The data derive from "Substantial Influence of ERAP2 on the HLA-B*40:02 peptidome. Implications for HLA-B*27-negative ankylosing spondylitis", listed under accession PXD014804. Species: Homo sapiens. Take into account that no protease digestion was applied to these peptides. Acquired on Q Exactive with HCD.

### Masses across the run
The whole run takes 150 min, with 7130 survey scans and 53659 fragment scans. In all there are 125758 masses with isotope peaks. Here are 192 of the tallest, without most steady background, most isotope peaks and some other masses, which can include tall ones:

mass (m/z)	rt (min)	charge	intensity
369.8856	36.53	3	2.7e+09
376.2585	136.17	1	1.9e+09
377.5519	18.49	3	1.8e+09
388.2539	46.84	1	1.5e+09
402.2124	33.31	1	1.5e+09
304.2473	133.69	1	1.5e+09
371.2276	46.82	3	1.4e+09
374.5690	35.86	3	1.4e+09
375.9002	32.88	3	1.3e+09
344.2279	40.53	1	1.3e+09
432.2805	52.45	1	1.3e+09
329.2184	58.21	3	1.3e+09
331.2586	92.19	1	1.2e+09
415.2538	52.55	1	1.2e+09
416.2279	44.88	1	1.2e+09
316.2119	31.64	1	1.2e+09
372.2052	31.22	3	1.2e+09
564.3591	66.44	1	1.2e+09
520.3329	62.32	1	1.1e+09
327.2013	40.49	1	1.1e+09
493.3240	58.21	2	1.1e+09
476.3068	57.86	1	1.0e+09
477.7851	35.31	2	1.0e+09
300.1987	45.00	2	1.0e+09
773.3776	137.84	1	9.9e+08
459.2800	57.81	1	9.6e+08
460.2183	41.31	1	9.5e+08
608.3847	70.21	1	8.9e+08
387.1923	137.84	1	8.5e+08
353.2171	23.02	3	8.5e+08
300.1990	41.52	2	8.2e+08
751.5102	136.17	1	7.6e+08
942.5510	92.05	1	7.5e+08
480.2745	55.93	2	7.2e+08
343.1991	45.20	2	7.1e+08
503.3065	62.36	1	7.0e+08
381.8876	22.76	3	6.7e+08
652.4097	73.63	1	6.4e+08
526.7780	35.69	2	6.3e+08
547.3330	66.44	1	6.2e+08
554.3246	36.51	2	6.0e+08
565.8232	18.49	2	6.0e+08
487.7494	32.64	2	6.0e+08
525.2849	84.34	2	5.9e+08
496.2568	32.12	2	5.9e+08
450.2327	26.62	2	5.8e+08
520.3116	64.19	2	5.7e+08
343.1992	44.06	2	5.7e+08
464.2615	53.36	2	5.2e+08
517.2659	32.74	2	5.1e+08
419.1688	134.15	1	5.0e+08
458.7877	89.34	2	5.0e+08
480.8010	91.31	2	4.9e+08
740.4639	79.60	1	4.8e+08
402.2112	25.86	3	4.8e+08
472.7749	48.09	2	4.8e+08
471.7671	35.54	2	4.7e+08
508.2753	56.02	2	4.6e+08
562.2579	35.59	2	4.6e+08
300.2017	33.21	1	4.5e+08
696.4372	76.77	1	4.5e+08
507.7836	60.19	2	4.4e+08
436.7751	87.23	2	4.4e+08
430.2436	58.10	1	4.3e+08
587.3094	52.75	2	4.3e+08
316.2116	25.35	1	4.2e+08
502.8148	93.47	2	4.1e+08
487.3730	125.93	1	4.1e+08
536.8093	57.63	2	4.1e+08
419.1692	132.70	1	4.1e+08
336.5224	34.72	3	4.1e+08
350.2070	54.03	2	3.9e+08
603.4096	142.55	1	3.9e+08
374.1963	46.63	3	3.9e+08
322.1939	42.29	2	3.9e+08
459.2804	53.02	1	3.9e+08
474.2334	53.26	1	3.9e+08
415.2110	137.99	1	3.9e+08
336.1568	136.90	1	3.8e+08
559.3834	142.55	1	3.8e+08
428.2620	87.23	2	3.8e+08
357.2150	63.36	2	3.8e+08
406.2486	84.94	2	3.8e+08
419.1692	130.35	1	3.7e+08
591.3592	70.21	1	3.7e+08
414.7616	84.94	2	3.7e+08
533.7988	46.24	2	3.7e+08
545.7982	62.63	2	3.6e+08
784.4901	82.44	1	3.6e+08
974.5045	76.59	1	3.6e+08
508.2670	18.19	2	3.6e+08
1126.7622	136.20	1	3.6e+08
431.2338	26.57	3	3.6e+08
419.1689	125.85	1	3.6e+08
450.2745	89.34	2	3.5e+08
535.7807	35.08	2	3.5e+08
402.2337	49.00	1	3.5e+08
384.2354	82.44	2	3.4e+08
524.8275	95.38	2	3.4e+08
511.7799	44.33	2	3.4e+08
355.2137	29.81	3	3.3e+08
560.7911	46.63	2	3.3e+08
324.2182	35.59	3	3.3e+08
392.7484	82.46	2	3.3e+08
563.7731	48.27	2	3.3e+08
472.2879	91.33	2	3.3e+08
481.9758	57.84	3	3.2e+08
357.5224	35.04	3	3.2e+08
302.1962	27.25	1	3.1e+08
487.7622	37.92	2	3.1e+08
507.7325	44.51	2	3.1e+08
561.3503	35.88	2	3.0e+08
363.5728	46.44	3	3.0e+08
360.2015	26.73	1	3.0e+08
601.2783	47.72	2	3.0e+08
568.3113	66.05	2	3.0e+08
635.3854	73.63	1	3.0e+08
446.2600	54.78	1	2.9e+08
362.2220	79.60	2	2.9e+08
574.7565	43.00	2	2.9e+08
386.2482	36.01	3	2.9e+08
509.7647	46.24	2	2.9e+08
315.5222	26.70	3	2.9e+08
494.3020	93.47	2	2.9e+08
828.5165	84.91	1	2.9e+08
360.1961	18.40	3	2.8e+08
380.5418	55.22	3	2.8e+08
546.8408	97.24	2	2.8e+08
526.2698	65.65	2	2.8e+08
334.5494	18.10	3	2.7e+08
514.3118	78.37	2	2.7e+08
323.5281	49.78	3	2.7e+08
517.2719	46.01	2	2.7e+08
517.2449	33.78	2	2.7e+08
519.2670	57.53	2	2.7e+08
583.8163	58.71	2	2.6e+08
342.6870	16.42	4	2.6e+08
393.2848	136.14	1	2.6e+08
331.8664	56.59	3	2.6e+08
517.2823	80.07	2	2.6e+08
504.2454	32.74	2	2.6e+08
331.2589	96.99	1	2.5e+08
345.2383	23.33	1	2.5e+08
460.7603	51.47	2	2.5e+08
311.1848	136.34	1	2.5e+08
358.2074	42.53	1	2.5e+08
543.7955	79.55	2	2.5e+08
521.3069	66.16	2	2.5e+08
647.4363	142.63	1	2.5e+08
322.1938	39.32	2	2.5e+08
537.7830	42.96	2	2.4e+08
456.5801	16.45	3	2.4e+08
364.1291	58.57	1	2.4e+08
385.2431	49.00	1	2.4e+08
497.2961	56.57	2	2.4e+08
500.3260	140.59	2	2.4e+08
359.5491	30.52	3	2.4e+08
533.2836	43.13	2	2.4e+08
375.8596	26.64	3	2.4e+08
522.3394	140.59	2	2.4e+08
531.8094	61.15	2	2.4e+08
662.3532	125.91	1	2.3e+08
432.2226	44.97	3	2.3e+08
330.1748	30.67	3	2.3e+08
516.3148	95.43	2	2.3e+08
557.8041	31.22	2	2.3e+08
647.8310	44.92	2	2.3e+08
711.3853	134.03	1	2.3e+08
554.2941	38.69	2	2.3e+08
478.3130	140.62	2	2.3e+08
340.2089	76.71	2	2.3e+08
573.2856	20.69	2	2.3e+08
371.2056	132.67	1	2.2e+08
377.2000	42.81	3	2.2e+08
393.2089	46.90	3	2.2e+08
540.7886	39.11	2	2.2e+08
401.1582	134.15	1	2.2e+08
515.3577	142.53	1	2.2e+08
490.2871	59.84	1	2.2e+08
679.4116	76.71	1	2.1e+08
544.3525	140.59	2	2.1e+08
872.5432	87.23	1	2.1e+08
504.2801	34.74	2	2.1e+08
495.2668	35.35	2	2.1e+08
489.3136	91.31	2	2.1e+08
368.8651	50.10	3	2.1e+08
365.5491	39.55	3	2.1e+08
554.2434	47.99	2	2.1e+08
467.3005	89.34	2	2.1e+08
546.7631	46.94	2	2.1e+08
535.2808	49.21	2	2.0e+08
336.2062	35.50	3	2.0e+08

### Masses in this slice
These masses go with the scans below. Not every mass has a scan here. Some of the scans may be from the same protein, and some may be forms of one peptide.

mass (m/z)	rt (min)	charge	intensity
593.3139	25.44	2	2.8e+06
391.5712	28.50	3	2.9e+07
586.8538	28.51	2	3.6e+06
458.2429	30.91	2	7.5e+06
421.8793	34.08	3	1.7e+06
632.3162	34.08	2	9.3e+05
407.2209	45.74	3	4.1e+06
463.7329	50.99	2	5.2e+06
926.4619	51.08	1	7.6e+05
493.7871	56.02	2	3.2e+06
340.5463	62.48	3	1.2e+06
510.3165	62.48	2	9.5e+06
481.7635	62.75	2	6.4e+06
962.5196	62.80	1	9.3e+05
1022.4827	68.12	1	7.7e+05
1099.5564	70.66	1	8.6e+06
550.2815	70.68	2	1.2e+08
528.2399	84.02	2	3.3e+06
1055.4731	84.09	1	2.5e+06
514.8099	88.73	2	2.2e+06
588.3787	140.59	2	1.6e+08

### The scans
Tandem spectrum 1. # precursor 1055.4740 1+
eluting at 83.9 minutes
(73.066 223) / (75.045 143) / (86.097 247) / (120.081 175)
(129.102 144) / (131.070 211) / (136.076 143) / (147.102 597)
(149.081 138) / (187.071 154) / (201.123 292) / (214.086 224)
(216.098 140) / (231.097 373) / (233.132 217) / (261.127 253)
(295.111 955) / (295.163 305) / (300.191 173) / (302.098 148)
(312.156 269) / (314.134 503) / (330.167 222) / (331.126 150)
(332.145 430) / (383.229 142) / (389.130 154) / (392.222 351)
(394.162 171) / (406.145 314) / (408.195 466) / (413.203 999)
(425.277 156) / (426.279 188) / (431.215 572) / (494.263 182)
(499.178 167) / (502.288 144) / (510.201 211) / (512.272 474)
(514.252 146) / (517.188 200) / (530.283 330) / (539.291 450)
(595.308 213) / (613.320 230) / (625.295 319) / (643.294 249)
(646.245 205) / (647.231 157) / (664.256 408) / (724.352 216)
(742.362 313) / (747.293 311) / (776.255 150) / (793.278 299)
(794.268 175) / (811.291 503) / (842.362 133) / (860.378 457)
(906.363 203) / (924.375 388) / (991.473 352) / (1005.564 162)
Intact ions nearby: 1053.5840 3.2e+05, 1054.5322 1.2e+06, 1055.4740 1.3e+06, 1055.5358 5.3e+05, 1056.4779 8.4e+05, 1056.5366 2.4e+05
Fragment ions: 811.29 b7 | 408.20 int FM[Oxidation]I | 860.38 b8-CH4SO | 539.29 y4 | 664.26 b6 | 924.38 b8 | 991.47 p-CH4SO | 392.22 y3 | 747.29 b7-CH4SO | 793.28 b7-H2O | 86.10 imm(L/I) | 510.20 int SQFM[Oxidation] | 646.25 b6-H2O | 906.36 b8-H2O | 517.19 b5 | 794.27 b7-NH3 | 120.08 imm(F) | 499.18 b5-H2O | 647.23 b6-NH3 | 389.13 b4 | 187.07 b2 | 331.13 int DSQ | 302.10 b3
Best candidate: GEDSQFM[Oxidation]IL, 0.99

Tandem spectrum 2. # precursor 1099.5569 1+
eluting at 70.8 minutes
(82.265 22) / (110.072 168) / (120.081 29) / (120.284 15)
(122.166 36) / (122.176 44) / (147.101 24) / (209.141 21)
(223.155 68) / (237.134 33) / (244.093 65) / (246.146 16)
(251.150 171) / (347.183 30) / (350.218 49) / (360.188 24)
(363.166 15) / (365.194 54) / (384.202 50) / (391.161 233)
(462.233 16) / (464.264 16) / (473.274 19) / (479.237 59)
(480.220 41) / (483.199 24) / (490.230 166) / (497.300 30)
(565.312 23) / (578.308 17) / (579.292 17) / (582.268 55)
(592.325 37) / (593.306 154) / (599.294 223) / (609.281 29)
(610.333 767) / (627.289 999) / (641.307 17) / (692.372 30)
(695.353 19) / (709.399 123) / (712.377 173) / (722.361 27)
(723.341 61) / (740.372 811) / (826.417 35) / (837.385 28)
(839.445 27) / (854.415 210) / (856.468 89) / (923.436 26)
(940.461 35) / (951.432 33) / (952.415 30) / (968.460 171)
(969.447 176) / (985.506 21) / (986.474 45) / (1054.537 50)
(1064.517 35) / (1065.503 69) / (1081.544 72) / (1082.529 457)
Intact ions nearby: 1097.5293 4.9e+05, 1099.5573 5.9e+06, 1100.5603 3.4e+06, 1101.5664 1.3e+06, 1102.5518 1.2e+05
Fragment ions: 627.29 b5 | 740.37 b6 | 610.33 y5 | 1082.53 p-NH3 | 391.16 b3 | 599.29 a5 | 854.42 b7 | 712.38 a6 | 968.46 b8 | 251.15 int HI | 110.07 imm(H) | 490.23 b4 | 593.31 y5-NH3 | 709.40 y6 | 856.47 y7 | 1081.54 p-H2O | 223.16 int HI-CO | 244.09 b2 | 723.34 b6-NH3 | 479.24 int HINN | 365.19 int HIN | 384.20 int FVH | 350.22 int VHI | 940.46 a8 | 826.42 a7 | 951.43 b8-NH3 | 237.13 int VH | 692.37 y6-NH3 | 609.28 b5-H2O | 120.08 imm(F) | 837.39 b7-NH3 | 839.45 y7-NH3 | 722.36 b6-H2O | 360.19 y3 | 209.14 int VH-CO | 985.51 y8 | 473.27 y4 | 462.23 a4 | 464.26 int VHIN | 246.15 y2 | 363.17 a3
Best candidate: NEFVHINNL, 0.99

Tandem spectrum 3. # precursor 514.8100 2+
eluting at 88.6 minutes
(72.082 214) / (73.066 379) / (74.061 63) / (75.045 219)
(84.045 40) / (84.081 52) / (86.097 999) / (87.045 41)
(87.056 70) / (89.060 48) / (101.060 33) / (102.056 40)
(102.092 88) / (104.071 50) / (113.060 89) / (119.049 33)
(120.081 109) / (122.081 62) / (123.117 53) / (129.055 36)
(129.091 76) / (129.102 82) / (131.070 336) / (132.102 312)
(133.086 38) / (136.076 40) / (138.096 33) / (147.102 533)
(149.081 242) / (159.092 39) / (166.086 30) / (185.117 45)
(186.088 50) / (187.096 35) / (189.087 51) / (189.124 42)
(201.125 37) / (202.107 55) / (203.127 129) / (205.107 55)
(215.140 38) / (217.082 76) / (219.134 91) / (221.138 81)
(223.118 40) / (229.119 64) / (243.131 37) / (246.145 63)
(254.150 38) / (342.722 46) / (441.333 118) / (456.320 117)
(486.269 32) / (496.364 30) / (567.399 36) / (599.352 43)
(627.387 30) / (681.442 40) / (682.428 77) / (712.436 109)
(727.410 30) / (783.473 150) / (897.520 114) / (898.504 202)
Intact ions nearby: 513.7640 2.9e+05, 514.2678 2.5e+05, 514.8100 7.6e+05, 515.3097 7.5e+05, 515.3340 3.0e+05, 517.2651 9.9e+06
Fragment ions: 86.10 imm(L/I) | 132.10 y1 | 783.47 b7 | 897.52 b8 | 712.44 b6 | 682.43 y6-NH3 | 217.08 b2 | 87.06 imm(N) | 229.12 y2-NH3 | 246.15 y2 | 74.06 a1 | 189.09 a2 | 599.35 b5 | 486.27 b4 | 496.36 int IRLL
Best candidate: TDIRLLANL, 0.99

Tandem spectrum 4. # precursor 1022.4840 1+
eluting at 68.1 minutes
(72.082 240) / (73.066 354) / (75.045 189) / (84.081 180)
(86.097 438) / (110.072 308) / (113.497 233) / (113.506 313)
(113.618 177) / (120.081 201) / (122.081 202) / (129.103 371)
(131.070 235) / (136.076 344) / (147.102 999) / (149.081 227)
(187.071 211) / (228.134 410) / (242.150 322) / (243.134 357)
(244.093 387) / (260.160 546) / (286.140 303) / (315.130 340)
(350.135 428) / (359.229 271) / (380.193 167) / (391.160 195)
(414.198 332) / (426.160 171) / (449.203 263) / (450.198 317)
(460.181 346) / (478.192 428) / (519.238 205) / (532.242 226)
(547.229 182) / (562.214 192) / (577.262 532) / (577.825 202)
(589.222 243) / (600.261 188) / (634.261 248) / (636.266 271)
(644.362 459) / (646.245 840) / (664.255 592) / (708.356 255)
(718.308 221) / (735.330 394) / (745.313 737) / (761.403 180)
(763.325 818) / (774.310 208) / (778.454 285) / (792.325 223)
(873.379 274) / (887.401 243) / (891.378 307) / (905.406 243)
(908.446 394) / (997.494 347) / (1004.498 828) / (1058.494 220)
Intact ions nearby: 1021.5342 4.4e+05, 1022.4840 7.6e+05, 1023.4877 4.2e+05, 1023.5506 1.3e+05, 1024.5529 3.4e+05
Fragment ions: 646.25 b7-H2O | 763.33 b8 | 745.31 b8-H2O | 664.26 b7 | 260.16 y2 | 86.10 imm(L/I) | 350.14 int YGE | 478.19 b5 | 735.33 a8 | 244.09 b3 | 460.18 b5-H2O | 136.08 imm(Y) | 315.13 b4 | 414.20 int GEVQ | 242.15 y2-H2O | 450.20 a5 | 891.38 b9 | 286.14 int GEV | 873.38 b9-H2O | 359.23 y3 | 636.27 a7 | 449.20 int YGEV | 708.36 y6 | 72.08 imm(V) | 187.07 b2
Best candidate: GEGAYGEVQL, 0.99

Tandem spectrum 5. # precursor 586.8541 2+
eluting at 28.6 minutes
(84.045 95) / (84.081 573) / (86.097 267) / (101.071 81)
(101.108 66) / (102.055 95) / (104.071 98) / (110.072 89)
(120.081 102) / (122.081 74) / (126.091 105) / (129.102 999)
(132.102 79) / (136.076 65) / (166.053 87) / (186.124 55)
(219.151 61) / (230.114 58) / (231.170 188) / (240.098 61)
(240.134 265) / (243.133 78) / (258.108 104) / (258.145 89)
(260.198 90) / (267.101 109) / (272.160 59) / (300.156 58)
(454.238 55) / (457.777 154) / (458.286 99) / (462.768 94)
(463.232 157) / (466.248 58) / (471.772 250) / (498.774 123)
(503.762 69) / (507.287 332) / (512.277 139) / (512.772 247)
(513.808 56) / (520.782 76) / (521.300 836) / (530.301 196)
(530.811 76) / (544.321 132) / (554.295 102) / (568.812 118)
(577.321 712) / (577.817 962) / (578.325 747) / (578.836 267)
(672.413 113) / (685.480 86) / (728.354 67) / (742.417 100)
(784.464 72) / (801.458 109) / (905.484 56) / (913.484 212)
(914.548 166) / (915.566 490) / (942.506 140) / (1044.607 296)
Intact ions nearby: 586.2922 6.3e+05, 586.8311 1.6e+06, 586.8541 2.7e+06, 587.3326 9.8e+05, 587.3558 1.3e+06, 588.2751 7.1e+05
Fragment ions: 521.30 b9^2 | 84.08 imm(K-NH3) | 915.57 y8 | 1044.61 y9 | 86.10 imm(L/I) | 240.13 b2-H2O | 471.77 b8^2 | 231.17 y2 | 458.29 y8^2 | 84.05 imm(E-H2O) | 102.06 imm(E) | 462.77 b8-H2O^2 | 258.15 b2 | 685.48 y6 | 132.10 y1 | 101.11 a1
Best candidate: KETEARKVVL, 0.99
Likely co-fragmented peptide: QELEKQRQL, 2+, precursor 586.33. Ions: 258.11 b2 | 544.32 y4 | 672.41 y5 | 801.46 y6 | 914.55 y7

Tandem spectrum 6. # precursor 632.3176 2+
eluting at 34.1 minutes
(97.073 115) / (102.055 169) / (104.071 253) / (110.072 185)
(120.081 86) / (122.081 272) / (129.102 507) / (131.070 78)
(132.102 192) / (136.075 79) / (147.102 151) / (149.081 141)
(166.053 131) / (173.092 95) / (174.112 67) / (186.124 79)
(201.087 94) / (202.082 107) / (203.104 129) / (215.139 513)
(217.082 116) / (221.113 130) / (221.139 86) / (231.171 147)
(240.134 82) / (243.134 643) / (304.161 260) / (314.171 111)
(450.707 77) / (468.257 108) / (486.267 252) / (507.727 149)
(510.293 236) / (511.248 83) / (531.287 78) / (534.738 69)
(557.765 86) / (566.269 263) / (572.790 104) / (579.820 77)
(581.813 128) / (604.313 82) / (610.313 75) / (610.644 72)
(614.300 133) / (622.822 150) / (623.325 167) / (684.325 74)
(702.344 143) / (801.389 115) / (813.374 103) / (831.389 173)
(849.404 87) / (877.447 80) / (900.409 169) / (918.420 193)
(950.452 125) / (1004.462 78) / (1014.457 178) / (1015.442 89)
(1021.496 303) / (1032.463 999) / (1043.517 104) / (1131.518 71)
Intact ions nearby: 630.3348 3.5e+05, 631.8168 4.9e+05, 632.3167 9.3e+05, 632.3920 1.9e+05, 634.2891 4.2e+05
Fragment ions: 243.13 b2 | 215.14 a2 | 1021.50 y9 | 110.07 imm(H) | 831.39 y7-H2O | 102.06 y1-H2O | 221.11 y2 | 203.10 y2-H2O | 950.45 y8 | 314.17 b3 | 572.79 b10^2 | 1043.52 b9 | 849.40 y7 | 120.08 imm(F) | 511.25 y9^2 | 1004.46 y9-NH3
Best candidate: LEATSEHFKTT, 0.95; LEATSEFHKTT, 0.05
The order of two neighbouring residues is in doubt.

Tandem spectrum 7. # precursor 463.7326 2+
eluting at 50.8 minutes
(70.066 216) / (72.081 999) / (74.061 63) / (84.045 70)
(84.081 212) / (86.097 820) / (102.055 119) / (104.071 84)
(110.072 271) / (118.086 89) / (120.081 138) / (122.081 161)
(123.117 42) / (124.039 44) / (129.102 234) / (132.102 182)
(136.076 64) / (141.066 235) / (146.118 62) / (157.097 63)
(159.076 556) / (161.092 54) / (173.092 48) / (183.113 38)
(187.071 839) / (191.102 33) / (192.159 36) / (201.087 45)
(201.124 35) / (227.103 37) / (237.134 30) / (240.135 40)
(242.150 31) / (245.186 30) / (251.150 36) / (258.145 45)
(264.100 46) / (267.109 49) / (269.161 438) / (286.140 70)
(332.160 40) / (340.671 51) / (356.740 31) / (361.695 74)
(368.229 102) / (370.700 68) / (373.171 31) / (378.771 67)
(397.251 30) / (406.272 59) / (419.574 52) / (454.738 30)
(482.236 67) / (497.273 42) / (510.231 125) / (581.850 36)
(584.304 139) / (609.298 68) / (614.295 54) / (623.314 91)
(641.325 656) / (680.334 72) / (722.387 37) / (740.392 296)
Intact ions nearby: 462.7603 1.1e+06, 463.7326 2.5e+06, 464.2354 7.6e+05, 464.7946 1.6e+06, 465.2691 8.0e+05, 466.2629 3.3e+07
Fragment ions: 72.08 imm(V) | 187.07 b2 | 86.10 imm(L/I) | 641.33 y6 | 159.08 a2 | 269.16 y2 | 740.39 y7 | 110.07 imm(H) | 129.10 int VG-CO | 132.10 y1 | 584.30 y5 | 102.06 imm(E) | 368.23 y3 | 623.31 y6-H2O | 361.70 y7-H2O^2 | 286.14 b3 | 84.05 imm(E-H2O) | 370.70 y7^2 | 157.10 int VG | 258.15 a3 | 497.27 y4 | 240.14 y4-H2O^2 | 722.39 y7-H2O | 251.15 y2-H2O | 373.17 int EVGS | 237.13 int VH
Best candidate: GEVGSEVHL, 0.99

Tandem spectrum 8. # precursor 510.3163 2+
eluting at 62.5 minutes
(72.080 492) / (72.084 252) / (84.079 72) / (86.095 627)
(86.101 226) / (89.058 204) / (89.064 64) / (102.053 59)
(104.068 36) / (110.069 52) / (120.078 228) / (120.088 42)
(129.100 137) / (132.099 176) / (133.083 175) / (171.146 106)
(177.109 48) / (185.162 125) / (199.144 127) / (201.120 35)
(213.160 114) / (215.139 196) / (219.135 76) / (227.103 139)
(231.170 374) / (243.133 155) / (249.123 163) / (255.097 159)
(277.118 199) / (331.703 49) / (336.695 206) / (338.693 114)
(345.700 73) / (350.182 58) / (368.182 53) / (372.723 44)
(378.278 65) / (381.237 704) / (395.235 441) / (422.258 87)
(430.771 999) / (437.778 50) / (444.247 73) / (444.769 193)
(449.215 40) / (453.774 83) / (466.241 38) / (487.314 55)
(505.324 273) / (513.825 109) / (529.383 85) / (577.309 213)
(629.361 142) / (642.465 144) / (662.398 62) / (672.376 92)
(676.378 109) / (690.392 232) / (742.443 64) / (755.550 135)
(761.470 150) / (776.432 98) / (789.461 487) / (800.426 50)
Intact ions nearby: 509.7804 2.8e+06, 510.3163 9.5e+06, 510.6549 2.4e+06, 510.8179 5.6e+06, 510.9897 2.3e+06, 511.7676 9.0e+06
Fragment ions: 86.10 imm(L/I) | 72.08 imm(V) | 789.46 b6 | 395.24 b6^2 | 231.17 y2 | 690.39 b5 | 577.31 b4 | 336.70 b5-H2O^2 | 444.77 b7^2 | 761.47 a6 | 213.16 y2-H2O | 345.70 b5^2 | 84.08 imm(K-NH3) | 662.40 a5 | 449.22 b3
Best candidate: REYKLVVL, 0.95
Likely co-fragmented peptide: LEFGKPNTL, 2+, precursor 509.78. Ions: 243.13 b2 | 444.25 y4 | 629.36 y6 | 672.38 b6 | 776.43 y7

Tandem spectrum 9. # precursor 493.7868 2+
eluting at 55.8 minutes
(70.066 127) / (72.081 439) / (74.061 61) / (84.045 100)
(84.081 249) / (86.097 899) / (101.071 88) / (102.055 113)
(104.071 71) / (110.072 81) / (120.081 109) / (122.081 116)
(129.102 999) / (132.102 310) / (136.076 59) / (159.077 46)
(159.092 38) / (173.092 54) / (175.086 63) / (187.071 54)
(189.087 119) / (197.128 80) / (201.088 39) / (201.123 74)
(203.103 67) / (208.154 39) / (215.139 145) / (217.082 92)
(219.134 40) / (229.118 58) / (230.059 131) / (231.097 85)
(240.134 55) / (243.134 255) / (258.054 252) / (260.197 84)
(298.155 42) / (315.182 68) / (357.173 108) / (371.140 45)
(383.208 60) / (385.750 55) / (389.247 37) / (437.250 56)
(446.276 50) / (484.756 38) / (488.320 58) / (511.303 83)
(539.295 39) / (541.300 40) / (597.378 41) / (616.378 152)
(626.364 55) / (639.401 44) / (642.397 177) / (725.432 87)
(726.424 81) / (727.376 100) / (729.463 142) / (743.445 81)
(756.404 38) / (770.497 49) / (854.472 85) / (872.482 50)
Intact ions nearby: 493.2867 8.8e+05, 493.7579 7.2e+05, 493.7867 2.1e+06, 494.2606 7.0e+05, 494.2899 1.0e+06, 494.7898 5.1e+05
Fragment ions: 86.10 imm(L/I) | 72.08 imm(V) | 132.10 y1 | 84.08 imm(K-NH3) | 642.40 y5 | 70.07 imm(P) | 189.09 a2 | 102.06 imm(E) | 84.05 imm(E-H2O) | 727.38 b6 | 217.08 b2 | 260.20 y2 | 511.30 int KPVW | 383.21 int PVW | 385.75 y6^2 | 446.28 y3 | 770.50 y6 | 541.30 b5 | 159.09 imm(W)
Best candidate: SEKPVWKL, 0.95

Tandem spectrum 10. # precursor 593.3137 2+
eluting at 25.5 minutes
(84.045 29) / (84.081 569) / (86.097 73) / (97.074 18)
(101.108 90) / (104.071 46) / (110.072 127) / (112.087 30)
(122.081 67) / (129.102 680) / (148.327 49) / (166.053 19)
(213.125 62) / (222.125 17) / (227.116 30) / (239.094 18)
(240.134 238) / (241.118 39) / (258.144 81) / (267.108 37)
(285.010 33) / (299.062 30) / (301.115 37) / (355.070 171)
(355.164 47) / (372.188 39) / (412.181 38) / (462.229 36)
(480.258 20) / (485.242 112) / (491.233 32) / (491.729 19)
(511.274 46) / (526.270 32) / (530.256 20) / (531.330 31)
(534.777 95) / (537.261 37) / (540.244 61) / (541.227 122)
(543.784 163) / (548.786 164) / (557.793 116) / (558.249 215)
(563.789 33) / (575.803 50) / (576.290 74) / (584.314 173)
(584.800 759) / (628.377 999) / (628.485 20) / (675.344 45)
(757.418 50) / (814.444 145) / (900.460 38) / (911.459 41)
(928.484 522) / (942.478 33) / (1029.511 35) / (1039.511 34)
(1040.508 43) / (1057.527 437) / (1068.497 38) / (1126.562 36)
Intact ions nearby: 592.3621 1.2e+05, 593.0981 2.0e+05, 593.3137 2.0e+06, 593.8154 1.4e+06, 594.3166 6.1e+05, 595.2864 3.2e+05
Fragment ions: 628.38 y6 | 584.80 p-NH3^2 | 84.08 imm(K-NH3) | 928.48 y9 | 1057.53 y10 | 240.13 b2-H2O | 558.25 b5 | 584.31 p-H2O^2 | 814.44 y8 | 541.23 b5-NH3 | 485.24 b9^2 | 534.78 b10^2 | 101.11 a1 | 258.14 b2 | 540.24 b5-H2O | 757.42 y7 | 355.16 b3-NH3 | 1040.51 y10-NH3 | 911.46 y9-NH3 | 372.19 b3 | 241.12 b2-NH3 | 412.18 b4-NH3 | 301.12 int ENG | 1039.51 y10-H2O | 526.27 b10-NH3^2 | 531.33 y5 | 112.09 imm(R-NH3) | 84.05 imm(E-H2O) | 530.26 a5
Best candidate: KENGEPGTRVV, 0.99

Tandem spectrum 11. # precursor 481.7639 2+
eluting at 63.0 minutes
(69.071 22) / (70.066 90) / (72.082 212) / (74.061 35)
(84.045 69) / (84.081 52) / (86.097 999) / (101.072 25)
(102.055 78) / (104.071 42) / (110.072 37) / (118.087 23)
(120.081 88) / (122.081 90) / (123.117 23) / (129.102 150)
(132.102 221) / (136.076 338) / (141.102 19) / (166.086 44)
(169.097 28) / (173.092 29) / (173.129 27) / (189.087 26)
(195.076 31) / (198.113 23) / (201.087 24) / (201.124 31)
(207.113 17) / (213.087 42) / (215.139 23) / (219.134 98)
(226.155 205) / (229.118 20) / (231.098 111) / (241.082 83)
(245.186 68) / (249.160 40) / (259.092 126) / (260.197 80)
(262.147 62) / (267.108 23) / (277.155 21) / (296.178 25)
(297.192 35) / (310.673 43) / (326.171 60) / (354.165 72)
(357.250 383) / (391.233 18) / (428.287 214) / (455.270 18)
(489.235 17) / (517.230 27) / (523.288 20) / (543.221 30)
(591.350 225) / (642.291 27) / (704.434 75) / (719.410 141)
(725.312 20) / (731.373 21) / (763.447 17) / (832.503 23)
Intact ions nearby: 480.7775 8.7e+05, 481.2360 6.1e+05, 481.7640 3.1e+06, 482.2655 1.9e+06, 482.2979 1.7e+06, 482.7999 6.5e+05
Fragment ions: 86.10 imm(L/I) | 357.25 y3 | 136.08 imm(Y) | 591.35 y5 | 132.10 y1 | 428.29 y4 | 226.16 int PK | 259.09 b2 | 231.10 a2 | 70.07 imm(P) | 241.08 b2-H2O | 260.20 y2 | 102.06 a1 | 704.43 y6 | 354.17 b3-H2O | 84.05 imm(E-H2O) | 84.08 imm(K-NH3) | 249.16 int IY-CO | 297.19 int APK | 169.10 int AP | 517.23 b4-H2O | 296.18 y5^2 | 277.16 int IY | 141.10 int AP-CO
Best candidate: EEIYAPKL, 0.99

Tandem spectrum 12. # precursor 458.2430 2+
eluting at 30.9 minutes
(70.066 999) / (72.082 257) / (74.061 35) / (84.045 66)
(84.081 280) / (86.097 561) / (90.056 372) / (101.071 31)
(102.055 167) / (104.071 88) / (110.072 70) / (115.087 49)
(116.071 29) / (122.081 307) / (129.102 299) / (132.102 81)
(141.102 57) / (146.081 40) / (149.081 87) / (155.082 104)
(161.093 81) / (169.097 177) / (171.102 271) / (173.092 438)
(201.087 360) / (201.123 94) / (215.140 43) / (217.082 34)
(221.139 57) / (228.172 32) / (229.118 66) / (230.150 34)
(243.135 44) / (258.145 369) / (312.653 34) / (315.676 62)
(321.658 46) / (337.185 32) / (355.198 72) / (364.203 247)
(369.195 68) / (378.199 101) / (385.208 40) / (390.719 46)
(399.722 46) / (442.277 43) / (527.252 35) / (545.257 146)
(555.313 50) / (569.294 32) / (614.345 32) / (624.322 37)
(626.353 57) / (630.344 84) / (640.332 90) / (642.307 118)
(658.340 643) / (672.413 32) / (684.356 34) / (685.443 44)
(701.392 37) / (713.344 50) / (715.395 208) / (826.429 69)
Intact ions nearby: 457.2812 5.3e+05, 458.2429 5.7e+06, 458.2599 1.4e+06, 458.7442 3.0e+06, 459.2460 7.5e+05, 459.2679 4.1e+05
Fragment ions: 70.07 imm(P) | 658.34 b6 | 86.10 imm(L/I) | 173.09 a2 | 90.06 y1 | 258.15 y3 | 201.09 b2 | 84.08 imm(K-NH3) | 715.40 y7 | 169.10 int PA | 102.06 imm(E) | 545.26 b5 | 378.20 b7^2 | 201.12 int DI-CO | 640.33 b6-H2O | 630.34 a6 | 161.09 y2 | 826.43 b8 | 369.20 b7-H2O^2 | 229.12 int DI | 84.05 imm(E-H2O) | 141.10 int PA-CO | 527.25 b5-H2O | 74.06 imm(T) | 230.15 int TK | 614.35 y6
Best candidate: AETKDIPAA, 0.99

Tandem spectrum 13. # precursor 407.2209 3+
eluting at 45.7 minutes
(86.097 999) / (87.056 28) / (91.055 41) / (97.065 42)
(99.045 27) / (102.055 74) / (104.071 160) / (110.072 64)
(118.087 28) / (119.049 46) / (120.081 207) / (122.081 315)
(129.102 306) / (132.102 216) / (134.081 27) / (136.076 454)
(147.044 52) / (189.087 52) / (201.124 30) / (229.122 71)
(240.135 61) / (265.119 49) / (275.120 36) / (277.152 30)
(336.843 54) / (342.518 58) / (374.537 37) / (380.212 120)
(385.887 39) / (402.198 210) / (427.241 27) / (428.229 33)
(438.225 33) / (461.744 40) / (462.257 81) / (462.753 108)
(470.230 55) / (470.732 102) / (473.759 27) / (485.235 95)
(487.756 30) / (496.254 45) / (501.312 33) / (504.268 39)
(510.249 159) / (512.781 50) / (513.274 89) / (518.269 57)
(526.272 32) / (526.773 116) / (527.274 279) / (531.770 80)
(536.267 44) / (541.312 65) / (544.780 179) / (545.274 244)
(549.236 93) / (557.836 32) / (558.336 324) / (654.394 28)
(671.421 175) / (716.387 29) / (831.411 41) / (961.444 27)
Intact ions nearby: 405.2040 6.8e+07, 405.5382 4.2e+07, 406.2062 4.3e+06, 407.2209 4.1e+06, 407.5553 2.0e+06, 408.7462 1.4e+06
Fragment ions: 86.10 imm(L/I) | 558.34 y5 | 132.10 y1 | 402.20 b4 | 544.78 b10^2 | 671.42 y6 | 485.24 b5-CH4SO | 549.24 b5 | 102.06 imm(E) | 229.12 y2-NH3 | 541.31 y5-NH3 | 240.14 b2-H2O | 536.27 b10-NH3^2 | 385.89 p-CH4SO^3 | 275.12 b5^2 | 438.23 b8^2 | 501.31 y4 | 487.76 b9^2 | 87.06 imm(N) | 654.39 y6-NH3 | 427.24 int GRVN
Best candidate: KESGM[Oxidation]LGRVNL, 0.99

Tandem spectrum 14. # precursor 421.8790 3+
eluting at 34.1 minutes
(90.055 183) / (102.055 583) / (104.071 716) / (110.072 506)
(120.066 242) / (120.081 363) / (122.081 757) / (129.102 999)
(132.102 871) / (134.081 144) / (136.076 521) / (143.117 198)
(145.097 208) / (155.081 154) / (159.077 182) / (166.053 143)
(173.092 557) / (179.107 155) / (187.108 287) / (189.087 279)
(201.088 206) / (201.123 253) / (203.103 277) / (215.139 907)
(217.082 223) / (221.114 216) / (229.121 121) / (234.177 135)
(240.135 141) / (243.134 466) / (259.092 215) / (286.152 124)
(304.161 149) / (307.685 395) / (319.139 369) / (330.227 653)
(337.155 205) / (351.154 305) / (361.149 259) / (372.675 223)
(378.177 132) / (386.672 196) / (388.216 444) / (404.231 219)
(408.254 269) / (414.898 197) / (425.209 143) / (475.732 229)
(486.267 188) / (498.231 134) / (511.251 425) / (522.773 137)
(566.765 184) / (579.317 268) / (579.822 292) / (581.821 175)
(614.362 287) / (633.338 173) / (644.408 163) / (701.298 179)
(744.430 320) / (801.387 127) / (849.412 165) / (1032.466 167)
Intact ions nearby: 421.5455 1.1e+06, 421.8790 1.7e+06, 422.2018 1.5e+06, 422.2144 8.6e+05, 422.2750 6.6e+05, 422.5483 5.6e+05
The same neutral mass as scan 6, in a different charge state and at about the same time. Recurring here: scan 6's b2, y2, y7 and y9^2.
Fragment ions: 215.14 a2 | 102.06 y1-H2O | 110.07 imm(H) | 243.13 b2 | 511.25 y9^2 | 120.08 imm(F) | 203.10 y2-H2O | 120.07 y1 | 475.73 y8^2 | 221.11 y2 | 566.77 y10-H2O^2 | 633.34 y5 | 849.41 y7 | 425.21 y7^2
Best candidate: LEATSEHFKTT, 0.99

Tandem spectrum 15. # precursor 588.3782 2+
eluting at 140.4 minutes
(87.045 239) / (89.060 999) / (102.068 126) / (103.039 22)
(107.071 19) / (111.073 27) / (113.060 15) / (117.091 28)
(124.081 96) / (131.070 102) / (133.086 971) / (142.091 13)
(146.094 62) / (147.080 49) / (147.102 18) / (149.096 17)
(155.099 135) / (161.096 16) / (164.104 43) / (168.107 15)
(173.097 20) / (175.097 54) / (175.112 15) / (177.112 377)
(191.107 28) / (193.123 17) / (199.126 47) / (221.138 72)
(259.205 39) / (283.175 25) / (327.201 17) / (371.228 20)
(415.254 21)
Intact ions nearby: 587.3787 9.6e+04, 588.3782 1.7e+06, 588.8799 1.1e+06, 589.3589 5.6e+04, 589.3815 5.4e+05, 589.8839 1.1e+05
Fragment ions: -
Best candidate: no peptide assigned

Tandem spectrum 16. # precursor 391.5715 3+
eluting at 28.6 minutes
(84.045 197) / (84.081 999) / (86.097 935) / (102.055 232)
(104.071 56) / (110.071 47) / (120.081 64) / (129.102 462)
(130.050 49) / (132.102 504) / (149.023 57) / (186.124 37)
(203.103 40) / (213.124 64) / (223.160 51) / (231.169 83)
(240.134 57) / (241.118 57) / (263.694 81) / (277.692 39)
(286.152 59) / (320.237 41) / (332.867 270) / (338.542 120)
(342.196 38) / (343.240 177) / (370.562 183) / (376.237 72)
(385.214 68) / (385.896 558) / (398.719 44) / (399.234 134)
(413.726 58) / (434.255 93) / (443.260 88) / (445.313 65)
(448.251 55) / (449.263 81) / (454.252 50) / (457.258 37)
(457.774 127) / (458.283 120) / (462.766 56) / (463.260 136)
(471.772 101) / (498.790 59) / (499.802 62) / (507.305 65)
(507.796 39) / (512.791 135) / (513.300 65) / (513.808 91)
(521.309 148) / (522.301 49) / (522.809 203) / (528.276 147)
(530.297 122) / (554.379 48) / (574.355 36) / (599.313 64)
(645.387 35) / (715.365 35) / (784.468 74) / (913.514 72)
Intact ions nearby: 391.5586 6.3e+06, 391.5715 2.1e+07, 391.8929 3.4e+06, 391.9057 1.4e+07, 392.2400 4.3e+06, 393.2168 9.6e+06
Same neutral mass as scan 5, in a different charge state and at about the same time. Shared peaks include scan 5's b8^2, b9^2, y1, y2 and y8^2.
Fragment ions: 84.08 imm(K-NH3) | 86.10 imm(L/I) | 385.90 p-NH3^3 | 132.10 y1 | 102.06 imm(E) | 522.81 y9^2 | 84.05 imm(E-H2O) | 343.24 y6^2 | 521.31 b9^2 | 463.26 b8-NH3^2 | 512.79 b9-NH3^2 | 458.28 y8^2 | 471.77 b8^2 | 513.81 y9-H2O^2 | 231.17 y2 | 413.73 b7-NH3^2 | 241.12 b2-NH3 | 240.13 b2-H2O | 462.77 b8-H2O^2 | 715.37 b6
Best candidate: KETEARKVVL, 0.99

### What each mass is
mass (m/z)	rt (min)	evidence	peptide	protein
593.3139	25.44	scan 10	KENGEPGTRVV	PTTG1
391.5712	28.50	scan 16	KETEARKVVL	TMEM209
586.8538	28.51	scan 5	KETEARKVVL	TMEM209
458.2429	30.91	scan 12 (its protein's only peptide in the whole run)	AETKDIPAA	URGCP (rests on one peptide)
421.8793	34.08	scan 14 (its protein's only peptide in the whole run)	LEATSEHFKTT	VAMP8 (rests on one peptide)
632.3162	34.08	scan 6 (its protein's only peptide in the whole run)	LEATSEHFKTT	VAMP8 (rests on one peptide)
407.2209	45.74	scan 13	KESGM[Oxidation]LGRVNL	TMEM209
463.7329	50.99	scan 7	GEVGSEVHL	CLSPN
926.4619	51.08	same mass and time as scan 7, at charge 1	GEVGSEVHL	CLSPN
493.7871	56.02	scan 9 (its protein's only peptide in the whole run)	SEKPVWKL	FGD6 (rests on one peptide)
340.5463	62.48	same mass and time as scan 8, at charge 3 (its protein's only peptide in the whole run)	REYKLVVL	RAP1A (or a close relative) (rests on one peptide)
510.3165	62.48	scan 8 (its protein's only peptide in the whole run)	REYKLVVL	RAP1A (or a close relative) (rests on one peptide)
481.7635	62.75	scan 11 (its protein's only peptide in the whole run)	EEIYAPKL	CCNE2 (rests on one peptide)
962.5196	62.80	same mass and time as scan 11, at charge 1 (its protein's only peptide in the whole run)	EEIYAPKL	CCNE2 (rests on one peptide)
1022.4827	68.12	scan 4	GEGAYGEVQL	CHEK1
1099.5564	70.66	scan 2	NEFVHINNL	PPP6C
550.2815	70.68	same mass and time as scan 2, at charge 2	NEFVHINNL	PPP6C
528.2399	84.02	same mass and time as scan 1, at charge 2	GEDSQFM[Oxidation]IL	CLSPN
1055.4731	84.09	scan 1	GEDSQFM[Oxidation]IL	CLSPN
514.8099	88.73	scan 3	TDIRLLANL	ADSL
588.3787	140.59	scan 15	probably an ethoxylated polymer, in a series 44.026 Da apart in neutral mass	-

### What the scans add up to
- Scans 1 and 7: 2 peptides of Claspin (CLSPN, Q9HAW4). These scans cover residues 3-11 and 1201-1209 of its 1339 residues.
- Scans 5, 13 and 16: 2 peptides of Transmembrane protein 209 (TMEM209, Q96SK2). These scans cover residues 21-30 and 538-548 of its 561 residues.